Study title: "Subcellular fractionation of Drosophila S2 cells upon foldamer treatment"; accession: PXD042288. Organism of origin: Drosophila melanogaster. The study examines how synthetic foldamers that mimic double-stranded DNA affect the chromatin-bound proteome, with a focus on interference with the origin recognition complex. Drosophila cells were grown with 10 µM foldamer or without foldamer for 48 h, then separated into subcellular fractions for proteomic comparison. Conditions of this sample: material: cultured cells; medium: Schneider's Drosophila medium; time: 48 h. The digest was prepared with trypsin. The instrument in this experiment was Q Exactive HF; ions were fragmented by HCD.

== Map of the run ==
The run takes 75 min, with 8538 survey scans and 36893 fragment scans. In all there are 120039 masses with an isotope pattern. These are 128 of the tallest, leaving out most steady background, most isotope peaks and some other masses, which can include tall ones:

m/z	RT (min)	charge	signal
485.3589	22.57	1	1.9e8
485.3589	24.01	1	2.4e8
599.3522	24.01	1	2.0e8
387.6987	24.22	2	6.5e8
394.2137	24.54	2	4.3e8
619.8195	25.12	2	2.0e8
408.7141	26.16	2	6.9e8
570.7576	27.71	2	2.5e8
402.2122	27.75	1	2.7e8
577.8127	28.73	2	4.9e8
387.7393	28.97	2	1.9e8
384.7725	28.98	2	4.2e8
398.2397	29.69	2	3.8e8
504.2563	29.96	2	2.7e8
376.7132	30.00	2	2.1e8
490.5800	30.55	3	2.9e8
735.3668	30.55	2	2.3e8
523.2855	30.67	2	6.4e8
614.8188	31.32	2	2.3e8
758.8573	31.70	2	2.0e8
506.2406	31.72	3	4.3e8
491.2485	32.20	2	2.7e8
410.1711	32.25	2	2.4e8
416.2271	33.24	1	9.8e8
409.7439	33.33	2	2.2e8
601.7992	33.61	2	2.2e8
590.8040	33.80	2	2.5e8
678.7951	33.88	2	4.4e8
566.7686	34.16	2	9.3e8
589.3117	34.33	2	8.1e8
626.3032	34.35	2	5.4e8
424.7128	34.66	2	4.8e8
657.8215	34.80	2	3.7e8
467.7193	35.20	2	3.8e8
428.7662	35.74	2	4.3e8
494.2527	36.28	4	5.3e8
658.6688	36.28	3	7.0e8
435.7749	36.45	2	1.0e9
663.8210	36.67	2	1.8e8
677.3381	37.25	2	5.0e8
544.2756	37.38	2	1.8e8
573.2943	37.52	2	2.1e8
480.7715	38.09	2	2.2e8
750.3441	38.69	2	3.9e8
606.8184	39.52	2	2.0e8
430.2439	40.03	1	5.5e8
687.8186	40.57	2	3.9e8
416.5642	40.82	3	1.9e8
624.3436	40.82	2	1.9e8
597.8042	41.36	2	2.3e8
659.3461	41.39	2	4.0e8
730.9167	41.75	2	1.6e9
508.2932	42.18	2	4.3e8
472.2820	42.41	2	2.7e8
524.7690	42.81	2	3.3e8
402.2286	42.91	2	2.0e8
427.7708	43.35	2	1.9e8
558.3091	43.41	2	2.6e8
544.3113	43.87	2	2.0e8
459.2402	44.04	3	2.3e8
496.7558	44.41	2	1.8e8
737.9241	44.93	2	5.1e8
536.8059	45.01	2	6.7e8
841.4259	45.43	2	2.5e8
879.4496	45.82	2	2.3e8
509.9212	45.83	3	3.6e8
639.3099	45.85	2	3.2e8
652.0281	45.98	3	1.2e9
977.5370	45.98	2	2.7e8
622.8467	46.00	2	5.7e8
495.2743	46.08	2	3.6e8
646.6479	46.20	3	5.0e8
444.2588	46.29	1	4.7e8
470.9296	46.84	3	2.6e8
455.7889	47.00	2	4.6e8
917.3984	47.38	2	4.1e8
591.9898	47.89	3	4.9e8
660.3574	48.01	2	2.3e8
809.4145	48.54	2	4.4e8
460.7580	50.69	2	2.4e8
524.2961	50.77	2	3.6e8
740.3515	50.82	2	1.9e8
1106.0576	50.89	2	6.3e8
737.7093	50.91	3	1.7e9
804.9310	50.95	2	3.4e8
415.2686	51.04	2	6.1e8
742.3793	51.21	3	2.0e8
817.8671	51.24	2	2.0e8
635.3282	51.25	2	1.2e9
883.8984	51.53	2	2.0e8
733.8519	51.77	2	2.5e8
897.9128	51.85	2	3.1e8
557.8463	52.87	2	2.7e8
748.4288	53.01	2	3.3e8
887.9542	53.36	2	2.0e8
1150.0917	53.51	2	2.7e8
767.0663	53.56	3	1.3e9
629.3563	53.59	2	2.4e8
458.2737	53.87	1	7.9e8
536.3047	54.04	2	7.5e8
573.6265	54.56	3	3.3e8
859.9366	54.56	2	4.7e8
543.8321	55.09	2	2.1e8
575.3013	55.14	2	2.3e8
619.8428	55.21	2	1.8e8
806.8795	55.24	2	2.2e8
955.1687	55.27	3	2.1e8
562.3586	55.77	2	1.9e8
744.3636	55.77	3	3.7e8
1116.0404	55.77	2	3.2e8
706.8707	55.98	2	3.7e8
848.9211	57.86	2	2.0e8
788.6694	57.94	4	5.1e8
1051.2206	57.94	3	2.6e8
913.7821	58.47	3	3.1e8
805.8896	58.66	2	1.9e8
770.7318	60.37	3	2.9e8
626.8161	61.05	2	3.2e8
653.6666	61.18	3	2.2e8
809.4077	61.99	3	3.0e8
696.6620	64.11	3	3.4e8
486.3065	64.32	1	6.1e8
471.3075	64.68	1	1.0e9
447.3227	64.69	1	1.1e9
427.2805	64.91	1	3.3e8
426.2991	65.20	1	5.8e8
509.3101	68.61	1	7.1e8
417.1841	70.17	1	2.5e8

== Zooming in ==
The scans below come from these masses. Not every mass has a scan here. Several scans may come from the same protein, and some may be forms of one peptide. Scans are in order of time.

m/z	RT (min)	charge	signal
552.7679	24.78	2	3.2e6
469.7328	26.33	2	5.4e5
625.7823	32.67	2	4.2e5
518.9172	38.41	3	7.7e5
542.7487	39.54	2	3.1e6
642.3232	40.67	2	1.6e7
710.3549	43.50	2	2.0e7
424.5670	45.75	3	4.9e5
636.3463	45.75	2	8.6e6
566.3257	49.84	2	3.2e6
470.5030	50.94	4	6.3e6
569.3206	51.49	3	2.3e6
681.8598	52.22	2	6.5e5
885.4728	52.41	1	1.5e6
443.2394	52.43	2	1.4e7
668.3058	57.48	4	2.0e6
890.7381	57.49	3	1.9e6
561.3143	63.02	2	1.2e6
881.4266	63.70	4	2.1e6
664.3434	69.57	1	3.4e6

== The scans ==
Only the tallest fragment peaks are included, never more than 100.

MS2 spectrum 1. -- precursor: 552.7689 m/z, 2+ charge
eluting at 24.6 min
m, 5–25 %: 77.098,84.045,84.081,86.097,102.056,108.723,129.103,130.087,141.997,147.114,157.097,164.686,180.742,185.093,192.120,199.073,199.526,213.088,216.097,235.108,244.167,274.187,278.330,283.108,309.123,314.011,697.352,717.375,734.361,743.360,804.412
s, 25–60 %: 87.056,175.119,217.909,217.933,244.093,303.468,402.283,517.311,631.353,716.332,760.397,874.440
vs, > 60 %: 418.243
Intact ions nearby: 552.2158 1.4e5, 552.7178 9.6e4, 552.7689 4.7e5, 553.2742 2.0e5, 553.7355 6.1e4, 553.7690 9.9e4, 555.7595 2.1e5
Proposed peptides:
1. ETNENVGSVR 0.99
From: Kinesin-like protein Klp61F (Klp61F, P46863)
Interpreted peaks: [(418.243, "y4+"), (517.311, "y5+"), (631.353, "y6+"), (874.440, "y8+"), (760.397, "y7+"), (87.056, "imm. N"), (175.119, "y1+"), (213.088, "b2-H2O+"), (102.056, "a1+"), (274.187, "y2+"), (84.045, "imm. E-H2O")]

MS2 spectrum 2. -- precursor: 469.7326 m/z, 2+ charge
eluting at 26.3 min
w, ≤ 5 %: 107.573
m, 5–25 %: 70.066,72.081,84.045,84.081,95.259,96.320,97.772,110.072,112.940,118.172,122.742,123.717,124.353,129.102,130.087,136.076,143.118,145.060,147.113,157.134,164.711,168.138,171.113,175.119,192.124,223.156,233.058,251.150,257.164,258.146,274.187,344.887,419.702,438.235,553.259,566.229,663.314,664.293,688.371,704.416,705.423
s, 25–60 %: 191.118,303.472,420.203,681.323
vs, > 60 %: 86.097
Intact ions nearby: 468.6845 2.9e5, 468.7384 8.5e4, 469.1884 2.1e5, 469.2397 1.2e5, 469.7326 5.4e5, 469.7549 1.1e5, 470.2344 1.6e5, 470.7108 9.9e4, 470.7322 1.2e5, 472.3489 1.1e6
Proposed peptides:
1. SGIQDYQK 0.99
From: Kinesin-like protein Klp61F (Klp61F, P46863)
Interpreted peaks: [(86.097, "imm. L/I"), (681.323, "y5+"), (129.102, "y1-H2O+"), (664.293, "b6+"), (136.076, "imm. Y"), (147.113, "y1+"), (553.259, "y4+"), (130.087, "y1-NH3+"), (84.081, "imm. K-NH3"), (258.146, "b3+"), (438.235, "y3+"), (663.314, "y5-H2O+"), (145.060, "b2+"), (84.045, "imm. Q-NH3")]

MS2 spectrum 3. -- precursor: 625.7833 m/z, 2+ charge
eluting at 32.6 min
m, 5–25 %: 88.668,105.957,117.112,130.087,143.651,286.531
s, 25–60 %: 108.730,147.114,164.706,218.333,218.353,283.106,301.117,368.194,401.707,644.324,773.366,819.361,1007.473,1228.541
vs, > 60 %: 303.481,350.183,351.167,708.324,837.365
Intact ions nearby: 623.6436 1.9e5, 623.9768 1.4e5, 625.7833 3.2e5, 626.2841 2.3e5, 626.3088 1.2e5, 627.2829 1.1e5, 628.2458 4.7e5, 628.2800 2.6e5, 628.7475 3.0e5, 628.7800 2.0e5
Proposed peptides:
1. ENGIEGEDM[Oxidation]LK 0.99
From: Kinesin-like protein Klp61F (Klp61F, P46863)
Interpreted peaks: [(837.365, "y7+"), (708.324, "y6+"), (773.366, "y7-CH4SO+"), (301.117, "b3+"), (644.324, "y6-CH4SO+"), (283.106, "b3-H2O+"), (819.361, "y7-H2O+"), (1007.473, "y9+"), (147.114, "y1+"), (130.087, "y1-NH3+")]

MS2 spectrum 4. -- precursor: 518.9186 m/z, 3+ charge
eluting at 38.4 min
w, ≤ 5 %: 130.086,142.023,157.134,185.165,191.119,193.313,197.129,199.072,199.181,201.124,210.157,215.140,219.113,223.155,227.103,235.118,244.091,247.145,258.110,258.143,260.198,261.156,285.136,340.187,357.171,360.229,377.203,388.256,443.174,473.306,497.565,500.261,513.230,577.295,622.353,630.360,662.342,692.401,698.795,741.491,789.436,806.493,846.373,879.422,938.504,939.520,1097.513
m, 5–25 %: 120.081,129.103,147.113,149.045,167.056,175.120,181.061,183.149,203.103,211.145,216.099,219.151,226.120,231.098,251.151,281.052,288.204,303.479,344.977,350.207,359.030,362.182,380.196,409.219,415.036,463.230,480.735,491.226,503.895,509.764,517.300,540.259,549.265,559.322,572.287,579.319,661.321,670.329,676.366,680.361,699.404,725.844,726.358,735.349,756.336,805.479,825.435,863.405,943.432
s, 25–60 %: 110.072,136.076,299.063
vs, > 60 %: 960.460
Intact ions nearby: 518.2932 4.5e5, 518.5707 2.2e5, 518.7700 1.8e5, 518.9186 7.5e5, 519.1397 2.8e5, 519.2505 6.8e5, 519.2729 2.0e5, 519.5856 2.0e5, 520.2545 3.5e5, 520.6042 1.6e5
Proposed peptides:
1. SQELHPQYYSFR 0.99
From: TBC1 domain family member 13 (GAPsec, Q95TT8)
Interpreted peaks: [(960.460, "y7+"), (110.072, "imm. H"), (136.076, "imm. Y"), (735.349, "y5+"), (120.081, "imm. F"), (380.196, "ELH internal"), (216.099, "b2+"), (725.844, "y11-NH3++"), (480.735, "y7++"), (572.287, "y4+"), (175.120, "y1+"), (863.405, "y6+"), (409.219, "y3+"), (362.182, "ELH-H2O internal"), (670.329, "y10++"), (540.259, "y8-H2O++"), (549.265, "y8++"), (661.321, "y10-H2O++"), (943.432, "y7-NH3+"), (846.373, "y6-NH3+"), (1097.513, "y8+"), (199.072, "b2-NH3+")]

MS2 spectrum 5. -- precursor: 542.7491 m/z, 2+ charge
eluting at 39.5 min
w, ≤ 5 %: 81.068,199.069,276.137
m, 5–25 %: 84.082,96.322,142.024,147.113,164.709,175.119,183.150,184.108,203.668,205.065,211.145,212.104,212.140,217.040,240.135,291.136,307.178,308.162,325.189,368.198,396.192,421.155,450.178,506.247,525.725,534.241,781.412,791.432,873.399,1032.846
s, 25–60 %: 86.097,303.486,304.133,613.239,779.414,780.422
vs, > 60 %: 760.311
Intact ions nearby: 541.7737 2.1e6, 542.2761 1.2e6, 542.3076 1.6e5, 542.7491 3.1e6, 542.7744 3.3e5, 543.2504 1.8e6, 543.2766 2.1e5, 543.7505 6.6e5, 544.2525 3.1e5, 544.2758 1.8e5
Proposed peptides:
1. NPIFYC[+58.0055]NR 0.90
From: LD24721p (Sgt, Q9VJD4)
Interpreted peaks: [(760.311, "y5+"), (613.239, "y4+"), (86.097, "imm. L/I"), (450.178, "y3+"), (308.162, "b3-NH3+"), (873.399, "y6+"), (183.150, "PI-CO internal"), (212.104, "b2+"), (534.241, "prec-NH3++"), (325.189, "b3+"), (184.108, "a2+"), (307.178, "b3-H2O+"), (211.145, "PI internal"), (175.119, "y1+")]

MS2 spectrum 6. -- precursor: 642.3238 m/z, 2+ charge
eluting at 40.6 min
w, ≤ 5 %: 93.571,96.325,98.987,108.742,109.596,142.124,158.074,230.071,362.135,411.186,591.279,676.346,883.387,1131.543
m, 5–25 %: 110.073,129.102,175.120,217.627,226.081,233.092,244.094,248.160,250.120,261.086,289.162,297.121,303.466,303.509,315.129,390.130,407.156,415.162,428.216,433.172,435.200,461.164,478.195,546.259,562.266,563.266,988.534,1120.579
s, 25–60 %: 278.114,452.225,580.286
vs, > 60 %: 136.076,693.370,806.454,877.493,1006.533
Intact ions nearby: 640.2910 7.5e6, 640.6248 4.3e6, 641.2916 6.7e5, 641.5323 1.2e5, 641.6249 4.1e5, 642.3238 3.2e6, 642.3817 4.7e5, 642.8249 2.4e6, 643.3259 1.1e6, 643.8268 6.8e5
Proposed peptides:
1. YNEALLQYNR 0.99
From: LD24721p (Sgt, Q9VJD4)
Interpreted peaks: [(693.370, "y5+"), (806.454, "y6+"), (1006.533, "y8+"), (136.076, "imm. Y"), (877.493, "y7+"), (580.286, "y4+"), (278.114, "b2+"), (452.225, "y3+"), (407.156, "b3+"), (390.130, "b3-NH3+"), (315.129, "NEA internal"), (1120.579, "y9+"), (461.164, "b4-NH3+"), (261.086, "b2-NH3+"), (244.094, "NE internal"), (478.195, "b4+"), (289.162, "y2+"), (175.120, "y1+"), (428.216, "NEAL internal"), (250.120, "a2+"), (435.200, "y3-NH3+"), (226.081, "NE-H2O internal"), (297.121, "NEA-H2O internal"), (591.279, "b5+"), (676.346, "y5-NH3+")]

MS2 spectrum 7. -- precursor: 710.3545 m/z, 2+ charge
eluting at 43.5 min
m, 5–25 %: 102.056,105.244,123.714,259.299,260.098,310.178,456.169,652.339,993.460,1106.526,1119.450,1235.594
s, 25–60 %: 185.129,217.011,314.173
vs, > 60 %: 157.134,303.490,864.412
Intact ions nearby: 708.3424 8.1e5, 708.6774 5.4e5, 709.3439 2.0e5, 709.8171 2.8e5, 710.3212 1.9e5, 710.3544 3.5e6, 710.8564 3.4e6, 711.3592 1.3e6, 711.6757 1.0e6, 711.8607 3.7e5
Proposed peptides:
1. AIELEPDNEVYK 0.99
From: LD24721p (Sgt, Q9VJD4)
Interpreted peaks: [(864.412, "y7+"), (157.134, "a2+"), (185.129, "b2+"), (314.173, "b3+"), (993.460, "y8+"), (1106.526, "y9+"), (652.339, "y5+"), (1235.594, "y10+"), (310.178, "y2+"), (102.056, "imm. E")]

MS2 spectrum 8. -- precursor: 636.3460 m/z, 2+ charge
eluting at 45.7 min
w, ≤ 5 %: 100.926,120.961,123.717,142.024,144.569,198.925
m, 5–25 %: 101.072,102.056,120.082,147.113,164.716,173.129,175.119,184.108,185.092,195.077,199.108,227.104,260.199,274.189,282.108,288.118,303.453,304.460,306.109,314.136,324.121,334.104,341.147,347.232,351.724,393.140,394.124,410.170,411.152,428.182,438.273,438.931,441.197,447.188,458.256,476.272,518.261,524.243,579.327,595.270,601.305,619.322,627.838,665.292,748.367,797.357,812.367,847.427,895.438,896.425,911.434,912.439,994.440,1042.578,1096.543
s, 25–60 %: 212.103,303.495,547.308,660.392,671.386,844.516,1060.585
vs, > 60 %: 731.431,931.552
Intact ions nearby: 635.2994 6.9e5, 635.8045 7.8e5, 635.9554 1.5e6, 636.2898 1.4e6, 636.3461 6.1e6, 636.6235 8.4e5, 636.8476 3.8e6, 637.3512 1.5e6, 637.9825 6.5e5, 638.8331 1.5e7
Proposed peptides:
1. NPESLALAESIK 0.99
From: LD24721p (Sgt, Q9VJD4)
Interpreted peaks: [(731.431, "y7+"), (931.552, "y9+"), (660.392, "y6+"), (547.308, "y5+"), (1060.585, "y10+"), (844.516, "y8+"), (212.103, "b2+"), (195.077, "b2-NH3+"), (324.121, "b3-NH3+"), (347.232, "y3+"), (411.152, "b4-NH3+"), (579.327, "y11++"), (1042.578, "y10-H2O+"), (147.113, "y1+"), (227.104, "PE internal"), (341.147, "b3+"), (184.108, "a2+"), (476.272, "y4+"), (199.108, "PE-CO internal"), (314.136, "PES internal"), (595.270, "b6-NH3+"), (260.199, "y2+"), (410.170, "b4-H2O+"), (524.243, "b5-NH3+"), (428.182, "b4+"), (102.056, "imm. E"), (627.838, "prec-NH3++"), (288.118, "AES internal"), (458.256, "y4-H2O+")]
Another precursor seems to contribute: DPM[Oxidation]EHQLQVFM[Oxidation]DEVR, charge 3, m/z 635.96; its peaks: y1+ 175.119, y2+ 274.189, y4+ 518.261, y5+ 665.292, y6+ 812.367, y7+ 911.434

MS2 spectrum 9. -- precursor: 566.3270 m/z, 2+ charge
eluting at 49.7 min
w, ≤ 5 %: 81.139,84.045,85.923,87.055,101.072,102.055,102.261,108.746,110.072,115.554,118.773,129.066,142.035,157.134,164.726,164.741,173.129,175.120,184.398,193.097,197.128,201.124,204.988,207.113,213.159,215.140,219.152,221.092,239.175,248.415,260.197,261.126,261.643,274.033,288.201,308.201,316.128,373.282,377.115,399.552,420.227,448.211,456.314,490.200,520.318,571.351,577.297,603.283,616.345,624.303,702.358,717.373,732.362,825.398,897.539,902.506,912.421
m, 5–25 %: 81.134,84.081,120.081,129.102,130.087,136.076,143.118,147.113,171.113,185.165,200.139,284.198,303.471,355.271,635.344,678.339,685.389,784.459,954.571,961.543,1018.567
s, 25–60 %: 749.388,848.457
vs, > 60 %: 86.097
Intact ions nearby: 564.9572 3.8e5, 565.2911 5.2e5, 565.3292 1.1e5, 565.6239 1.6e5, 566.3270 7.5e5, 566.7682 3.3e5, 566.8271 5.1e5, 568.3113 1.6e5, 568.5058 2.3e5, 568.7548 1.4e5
Proposed peptides:
1. LGLVNDM[Oxidation]LLK 0.99
From: Serine protease K12H4.7 (Dmel\CG9953, Q9VS02)
Interpreted peaks: [(86.097, "imm. L/I"), (749.388, "y6+"), (848.457, "y7+"), (284.198, "b3+"), (1018.567, "y9+"), (784.459, "y7-CH4SO+"), (685.389, "y6-CH4SO+"), (171.113, "b2+"), (147.113, "y1+"), (954.571, "y9-CH4SO+"), (185.165, "LV-CO internal"), (129.102, "y1-H2O+"), (961.543, "y8+"), (130.087, "y1-NH3+"), (143.118, "a2+"), (355.271, "y3-H2O+"), (84.081, "imm. K-NH3"), (635.344, "y5+"), (213.159, "LV internal"), (490.200, "NDM[Oxidation]L internal"), (520.318, "y4+"), (377.115, "NDM[Oxidation] internal"), (260.197, "y2+"), (571.351, "y5-CH4SO+"), (897.539, "y8-CH4SO+"), (373.282, "y3+"), (732.362, "y6-NH3+"), (87.055, "imm. N"), (261.126, "M[Oxidation]L internal")]

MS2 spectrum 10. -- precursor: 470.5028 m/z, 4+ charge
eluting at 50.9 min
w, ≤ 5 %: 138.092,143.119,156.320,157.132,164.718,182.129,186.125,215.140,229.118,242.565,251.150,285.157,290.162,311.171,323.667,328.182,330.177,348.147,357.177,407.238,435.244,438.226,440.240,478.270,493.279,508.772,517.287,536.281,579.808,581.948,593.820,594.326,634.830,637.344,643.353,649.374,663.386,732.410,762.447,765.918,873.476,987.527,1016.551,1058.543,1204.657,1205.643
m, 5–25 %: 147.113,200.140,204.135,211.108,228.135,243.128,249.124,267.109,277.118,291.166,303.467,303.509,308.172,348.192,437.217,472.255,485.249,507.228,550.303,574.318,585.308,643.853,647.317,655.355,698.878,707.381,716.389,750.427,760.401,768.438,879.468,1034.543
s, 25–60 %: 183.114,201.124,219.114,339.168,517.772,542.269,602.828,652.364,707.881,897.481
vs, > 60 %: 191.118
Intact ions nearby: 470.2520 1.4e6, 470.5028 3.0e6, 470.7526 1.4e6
Proposed peptides: unassigned

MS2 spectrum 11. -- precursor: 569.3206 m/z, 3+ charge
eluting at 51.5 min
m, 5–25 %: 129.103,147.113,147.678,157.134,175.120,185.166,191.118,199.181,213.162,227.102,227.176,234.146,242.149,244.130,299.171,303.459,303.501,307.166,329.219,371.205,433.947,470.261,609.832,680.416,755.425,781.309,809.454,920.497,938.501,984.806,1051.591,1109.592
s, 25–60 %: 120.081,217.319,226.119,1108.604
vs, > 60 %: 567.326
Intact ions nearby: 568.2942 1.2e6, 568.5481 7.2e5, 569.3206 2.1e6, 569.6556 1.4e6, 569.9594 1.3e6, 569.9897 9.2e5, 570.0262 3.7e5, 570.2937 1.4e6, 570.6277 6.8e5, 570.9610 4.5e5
Proposed peptides:
1. GSVIIQGLEEIPVHSK 0.99
From: Kinesin-like protein Klp61F (Klp61F, P46863)
Interpreted peaks: [(567.326, "y5+"), (1108.604, "y10+"), (226.119, "b3-H2O+"), (938.501, "y8+"), (371.205, "y3+"), (199.181, "II-CO internal"), (1051.591, "y9+"), (299.171, "IQG internal"), (609.832, "y11-H2O++"), (147.113, "y1+"), (809.454, "y7+"), (920.497, "y8-H2O+"), (244.130, "b3+"), (185.166, "VI-CO internal"), (680.416, "y6+"), (234.146, "y2+"), (129.103, "y1-H2O+"), (242.149, "IQ internal"), (227.176, "II internal"), (213.162, "VI internal")]

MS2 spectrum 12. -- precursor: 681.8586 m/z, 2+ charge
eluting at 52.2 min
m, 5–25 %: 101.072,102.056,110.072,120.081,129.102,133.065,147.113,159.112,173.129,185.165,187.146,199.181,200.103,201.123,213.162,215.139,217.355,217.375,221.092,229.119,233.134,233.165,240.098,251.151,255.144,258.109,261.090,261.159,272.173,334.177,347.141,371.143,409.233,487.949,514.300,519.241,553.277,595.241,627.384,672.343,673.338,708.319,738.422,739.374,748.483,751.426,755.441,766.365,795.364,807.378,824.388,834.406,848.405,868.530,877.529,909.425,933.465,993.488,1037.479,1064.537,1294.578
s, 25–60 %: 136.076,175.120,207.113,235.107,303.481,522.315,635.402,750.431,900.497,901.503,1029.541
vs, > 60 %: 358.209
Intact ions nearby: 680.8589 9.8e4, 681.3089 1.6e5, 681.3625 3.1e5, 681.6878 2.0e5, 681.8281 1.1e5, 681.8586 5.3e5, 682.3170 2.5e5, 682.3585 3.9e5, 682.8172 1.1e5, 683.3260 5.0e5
Proposed peptides:
1. AYVC[+58.0055]IQLGVPGGK 0.90
From: Eukaryotic translation initiation factor 3 subunit F-1 (eIF3f1, Q9VN50)
Interpreted peaks: [(358.209, "y4+"), (235.107, "b2+"), (207.113, "a2+"), (1029.541, "y10+"), (136.076, "imm. Y"), (514.300, "y6+"), (755.441, "y8+"), (129.102, "y1-H2O+"), (627.384, "y7+"), (147.113, "y1+"), (261.159, "y3+"), (101.072, "imm. Q"), (868.530, "y9+"), (334.177, "b3+"), (738.422, "y8-NH3+")]

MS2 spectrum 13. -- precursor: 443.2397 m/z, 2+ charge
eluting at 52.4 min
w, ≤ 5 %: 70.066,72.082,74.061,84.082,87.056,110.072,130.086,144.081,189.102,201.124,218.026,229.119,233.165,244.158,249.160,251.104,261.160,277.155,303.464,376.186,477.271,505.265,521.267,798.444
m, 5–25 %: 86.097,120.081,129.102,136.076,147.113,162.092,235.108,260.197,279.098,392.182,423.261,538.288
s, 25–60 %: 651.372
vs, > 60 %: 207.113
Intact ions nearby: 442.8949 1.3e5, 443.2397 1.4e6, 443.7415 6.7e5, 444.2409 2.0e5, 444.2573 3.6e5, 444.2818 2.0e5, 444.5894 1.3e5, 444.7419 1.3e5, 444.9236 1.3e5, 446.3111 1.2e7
Proposed peptides:
1. SFIDYLK 0.99
From: LD24721p (Sgt, Q9VJD4)
Interpreted peaks: [(207.113, "a2+"), (651.372, "y5+"), (86.097, "imm. L/I"), (392.182, "IDY internal"), (120.081, "imm. F"), (538.288, "y4+"), (136.076, "imm. Y"), (147.113, "y1+"), (423.261, "y3+"), (235.108, "b2+"), (260.197, "y2+"), (129.102, "y1-H2O+"), (279.098, "DY internal"), (130.086, "y1-NH3+"), (229.119, "ID internal"), (84.082, "imm. K-NH3"), (233.165, "FI-CO internal"), (249.160, "YL-CO internal"), (251.104, "DY-CO internal"), (798.444, "y6+"), (201.124, "ID-CO internal"), (376.186, "FID internal"), (277.155, "YL internal"), (521.267, "y4-NH3+"), (505.265, "IDYL internal"), (261.160, "FI internal")]

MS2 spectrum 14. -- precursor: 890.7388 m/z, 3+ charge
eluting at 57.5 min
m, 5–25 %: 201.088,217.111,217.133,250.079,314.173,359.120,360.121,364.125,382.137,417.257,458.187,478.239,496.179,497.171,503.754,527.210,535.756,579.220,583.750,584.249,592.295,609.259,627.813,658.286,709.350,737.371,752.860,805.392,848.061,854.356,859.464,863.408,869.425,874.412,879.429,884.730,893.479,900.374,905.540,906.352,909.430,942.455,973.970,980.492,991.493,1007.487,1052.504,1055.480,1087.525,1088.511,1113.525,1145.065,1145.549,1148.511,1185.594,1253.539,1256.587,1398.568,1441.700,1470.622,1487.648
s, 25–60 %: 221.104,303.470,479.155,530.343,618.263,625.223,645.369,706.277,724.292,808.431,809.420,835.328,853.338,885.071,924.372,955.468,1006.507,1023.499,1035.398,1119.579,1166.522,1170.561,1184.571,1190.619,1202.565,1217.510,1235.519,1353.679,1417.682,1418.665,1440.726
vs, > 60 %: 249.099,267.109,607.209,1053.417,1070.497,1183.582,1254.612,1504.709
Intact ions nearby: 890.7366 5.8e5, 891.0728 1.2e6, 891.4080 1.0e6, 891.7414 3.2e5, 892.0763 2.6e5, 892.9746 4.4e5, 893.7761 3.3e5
Proposed peptides:
1. EHDDQVEAELSYALDM[Oxidation]YDLNRK 0.99
From: Eukaryotic translation initiation factor 3 subunit F-1 (eIF3f1, Q9VN50)
Interpreted peaks: [(1053.417, "b9+"), (1070.497, "y8+"), (1183.582, "y9+"), (1254.612, "y10+"), (267.109, "b2+"), (249.099, "b2-H2O+"), (1504.709, "y12+"), (607.209, "b5-H2O+"), (808.431, "y6+"), (1190.619, "y10-CH4SO+"), (1235.519, "b11-H2O+"), (924.372, "b8+"), (955.468, "y7+"), (724.292, "b6+"), (853.338, "b7+"), (530.343, "y4+"), (1417.682, "y11+"), (1035.398, "b9-H2O+"), (1440.726, "y12-CH4SO+"), (706.277, "b6-H2O+"), (1119.579, "y9-CH4SO+"), (885.071, "prec-NH3+++"), (1202.565, "y20++"), (835.328, "b7-H2O+"), (625.223, "b5+"), (645.369, "y5+"), (1023.499, "y17++"), (479.155, "b4-H2O+"), (618.263, "b11-H2O++"), (1353.679, "y11-CH4SO+"), (1170.561, "y20-CH4SO++"), (973.970, "y16++"), (1253.539, "b11+"), (201.088, "EA internal"), (478.239, "y7++"), (1487.648, "b13+"), (382.137, "b3+"), (592.295, "y9++"), (906.352, "b8-H2O+"), (364.125, "b3-H2O+"), (527.210, "b9++"), (1087.525, "y18++"), (535.756, "y8++"), (417.257, "y3+"), (709.350, "y11++"), (496.179, "HDDQ internal"), (497.171, "b4+"), (1470.622, "b13-NH3+"), (458.187, "DDQV internal"), (627.813, "y10++"), (884.730, "prec-H2O+++"), (359.120, "DDQ internal"), (752.860, "y12++"), (584.249, "b10++ 13C"), (583.750, "b10++"), (503.754, "y8-CH4SO++"), (314.173, "AEL internal")]

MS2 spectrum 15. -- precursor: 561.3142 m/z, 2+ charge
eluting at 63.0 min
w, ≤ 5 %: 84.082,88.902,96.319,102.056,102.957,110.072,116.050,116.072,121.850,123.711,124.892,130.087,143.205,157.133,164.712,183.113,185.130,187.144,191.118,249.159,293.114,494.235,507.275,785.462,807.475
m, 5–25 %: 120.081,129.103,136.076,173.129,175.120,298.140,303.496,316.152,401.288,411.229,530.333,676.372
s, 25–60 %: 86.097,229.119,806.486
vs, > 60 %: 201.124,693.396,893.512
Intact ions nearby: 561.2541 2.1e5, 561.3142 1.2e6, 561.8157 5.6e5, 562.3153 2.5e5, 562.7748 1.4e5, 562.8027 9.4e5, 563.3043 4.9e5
Proposed peptides:
1. DLSIYELLR 0.99
From: TBC1 domain family member 13 (GAPsec, Q95TT8)
Interpreted peaks: [(201.124, "a2+"), (693.396, "y5+"), (893.512, "y7+"), (86.097, "imm. L/I"), (229.119, "b2+"), (806.486, "y6+"), (298.140, "b3-H2O+"), (530.333, "y4+"), (175.120, "y1+"), (316.152, "b3+"), (136.076, "imm. Y"), (401.288, "y3+"), (411.229, "b4-H2O+"), (676.372, "y5-NH3+"), (293.114, "YE internal"), (102.056, "imm. E")]

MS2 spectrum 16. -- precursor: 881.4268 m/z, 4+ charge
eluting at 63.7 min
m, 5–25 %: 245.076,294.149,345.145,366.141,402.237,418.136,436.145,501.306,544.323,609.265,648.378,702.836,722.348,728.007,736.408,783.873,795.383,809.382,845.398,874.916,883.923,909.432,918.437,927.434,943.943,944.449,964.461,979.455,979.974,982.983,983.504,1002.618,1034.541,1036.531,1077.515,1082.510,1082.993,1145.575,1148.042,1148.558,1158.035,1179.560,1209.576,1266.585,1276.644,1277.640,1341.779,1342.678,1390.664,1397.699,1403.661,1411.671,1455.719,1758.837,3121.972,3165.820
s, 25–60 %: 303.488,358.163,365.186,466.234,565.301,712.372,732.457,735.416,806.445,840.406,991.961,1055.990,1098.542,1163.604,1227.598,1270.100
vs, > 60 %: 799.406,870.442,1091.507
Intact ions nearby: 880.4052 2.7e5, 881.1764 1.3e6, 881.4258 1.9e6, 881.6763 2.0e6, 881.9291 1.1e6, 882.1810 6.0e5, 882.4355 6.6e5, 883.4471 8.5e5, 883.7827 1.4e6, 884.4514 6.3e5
Proposed peptides:
1. SHPTADLSTENLHYLSSEQALEDLASFVTAM[Oxidation]K picked at isotope +1 0.99
From: Serine protease K12H4.7 (Dmel\CG9953, Q9VS02)
Interpreted peaks: [(1091.507, "b20++"), (870.442, "y8+"), (799.406, "y7+"), (1055.990, "b19++"), (1227.598, "y11+"), (466.234, "y4+"), (1098.542, "y10+"), (991.961, "b18++"), (1270.100, "b23++"), (840.406, "b15++"), (565.301, "y5+"), (712.372, "y6+"), (365.186, "y3+"), (806.445, "y8-CH4SO+"), (1163.604, "y11-CH4SO+"), (358.163, "LED internal"), (883.923, "b16++"), (728.007, "b20+++"), (722.348, "b7+"), (294.149, "y2+"), (918.437, "b17-H2O++"), (783.873, "b14++"), (402.237, "y4-CH4SO+"), (1082.510, "b20-H2O++"), (874.916, "b16-H2O++"), (1082.993, "b20-NH3++"), (1148.042, "b21++"), (648.378, "y6-CH4SO+"), (1403.661, "b13+"), (609.265, "b6+"), (927.434, "b17++"), (245.076, "ED internal"), (1209.576, "y11-H2O+"), (809.382, "b8+"), (501.306, "y5-CH4SO+")]

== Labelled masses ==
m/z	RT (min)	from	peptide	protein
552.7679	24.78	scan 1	ETNENVGSVR	Klp61F
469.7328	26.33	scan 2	SGIQDYQK	Klp61F
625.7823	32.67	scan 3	ENGIEGEDM[Oxidation]LK	Klp61F
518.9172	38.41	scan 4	SQELHPQYYSFR	GAPsec
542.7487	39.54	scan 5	NPIFYC[+58.0055]NR	Sgt
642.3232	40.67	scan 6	YNEALLQYNR	Sgt
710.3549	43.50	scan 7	AIELEPDNEVYK	Sgt
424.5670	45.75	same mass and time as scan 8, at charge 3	NPESLALAESIK	Sgt
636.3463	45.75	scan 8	NPESLALAESIK	Sgt
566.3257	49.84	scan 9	LGLVNDM[Oxidation]LLK	Serine protease K12H4.7 (Q9VS02)
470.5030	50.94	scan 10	no label	-
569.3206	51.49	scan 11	GSVIIQGLEEIPVHSK	Klp61F
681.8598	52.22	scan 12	AYVC[+58.0055]IQLGVPGGK	eIF3f1
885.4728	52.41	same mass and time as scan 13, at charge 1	SFIDYLK	Sgt
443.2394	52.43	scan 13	SFIDYLK	Sgt
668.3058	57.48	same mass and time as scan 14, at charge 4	EHDDQVEAELSYALDM[Oxidation]YDLNRK	eIF3f1
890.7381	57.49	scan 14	EHDDQVEAELSYALDM[Oxidation]YDLNRK	eIF3f1
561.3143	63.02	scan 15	DLSIYELLR	GAPsec
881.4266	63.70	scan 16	SHPTADLSTENLHYLSSEQALEDLASFVTAM[Oxidation]K picked at isotope +1	Serine protease K12H4.7 (Q9VS02)
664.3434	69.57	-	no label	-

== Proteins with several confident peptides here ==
- Scans 1, 2, 3 and 11: 4 peptides of Kinesin-like protein Klp61F (Klp61F, P46863). These scans cover residues 188-203, 243-253, 770-777 and 825-834 of its 1066 residues.
- Scans 4 and 15: 2 peptides of TBC1 domain family member 13 (GAPsec, Q95TT8). These scans cover residues 305-325 of its 403 residues.
- Scans 5, 6, 7, 8 and 13: 5 peptides of LD24721p (Sgt, Q9VJD4). These scans cover residues 12-18, 109-120, 132-141, 149-156 and 210-221 of its 331 residues.
- Scans 9 and 16: 2 peptides of Serine protease K12H4.7 (Dmel\CG9953, Q9VS02). These scans cover residues 135-166 and 326-335 of its 508 residues.
- Scans 12 and 14: 2 peptides of Eukaryotic translation initiation factor 3 subunit F-1 (eIF3f1, Q9VN50). These scans cover residues 57-78 and 131-143 of its 280 residues.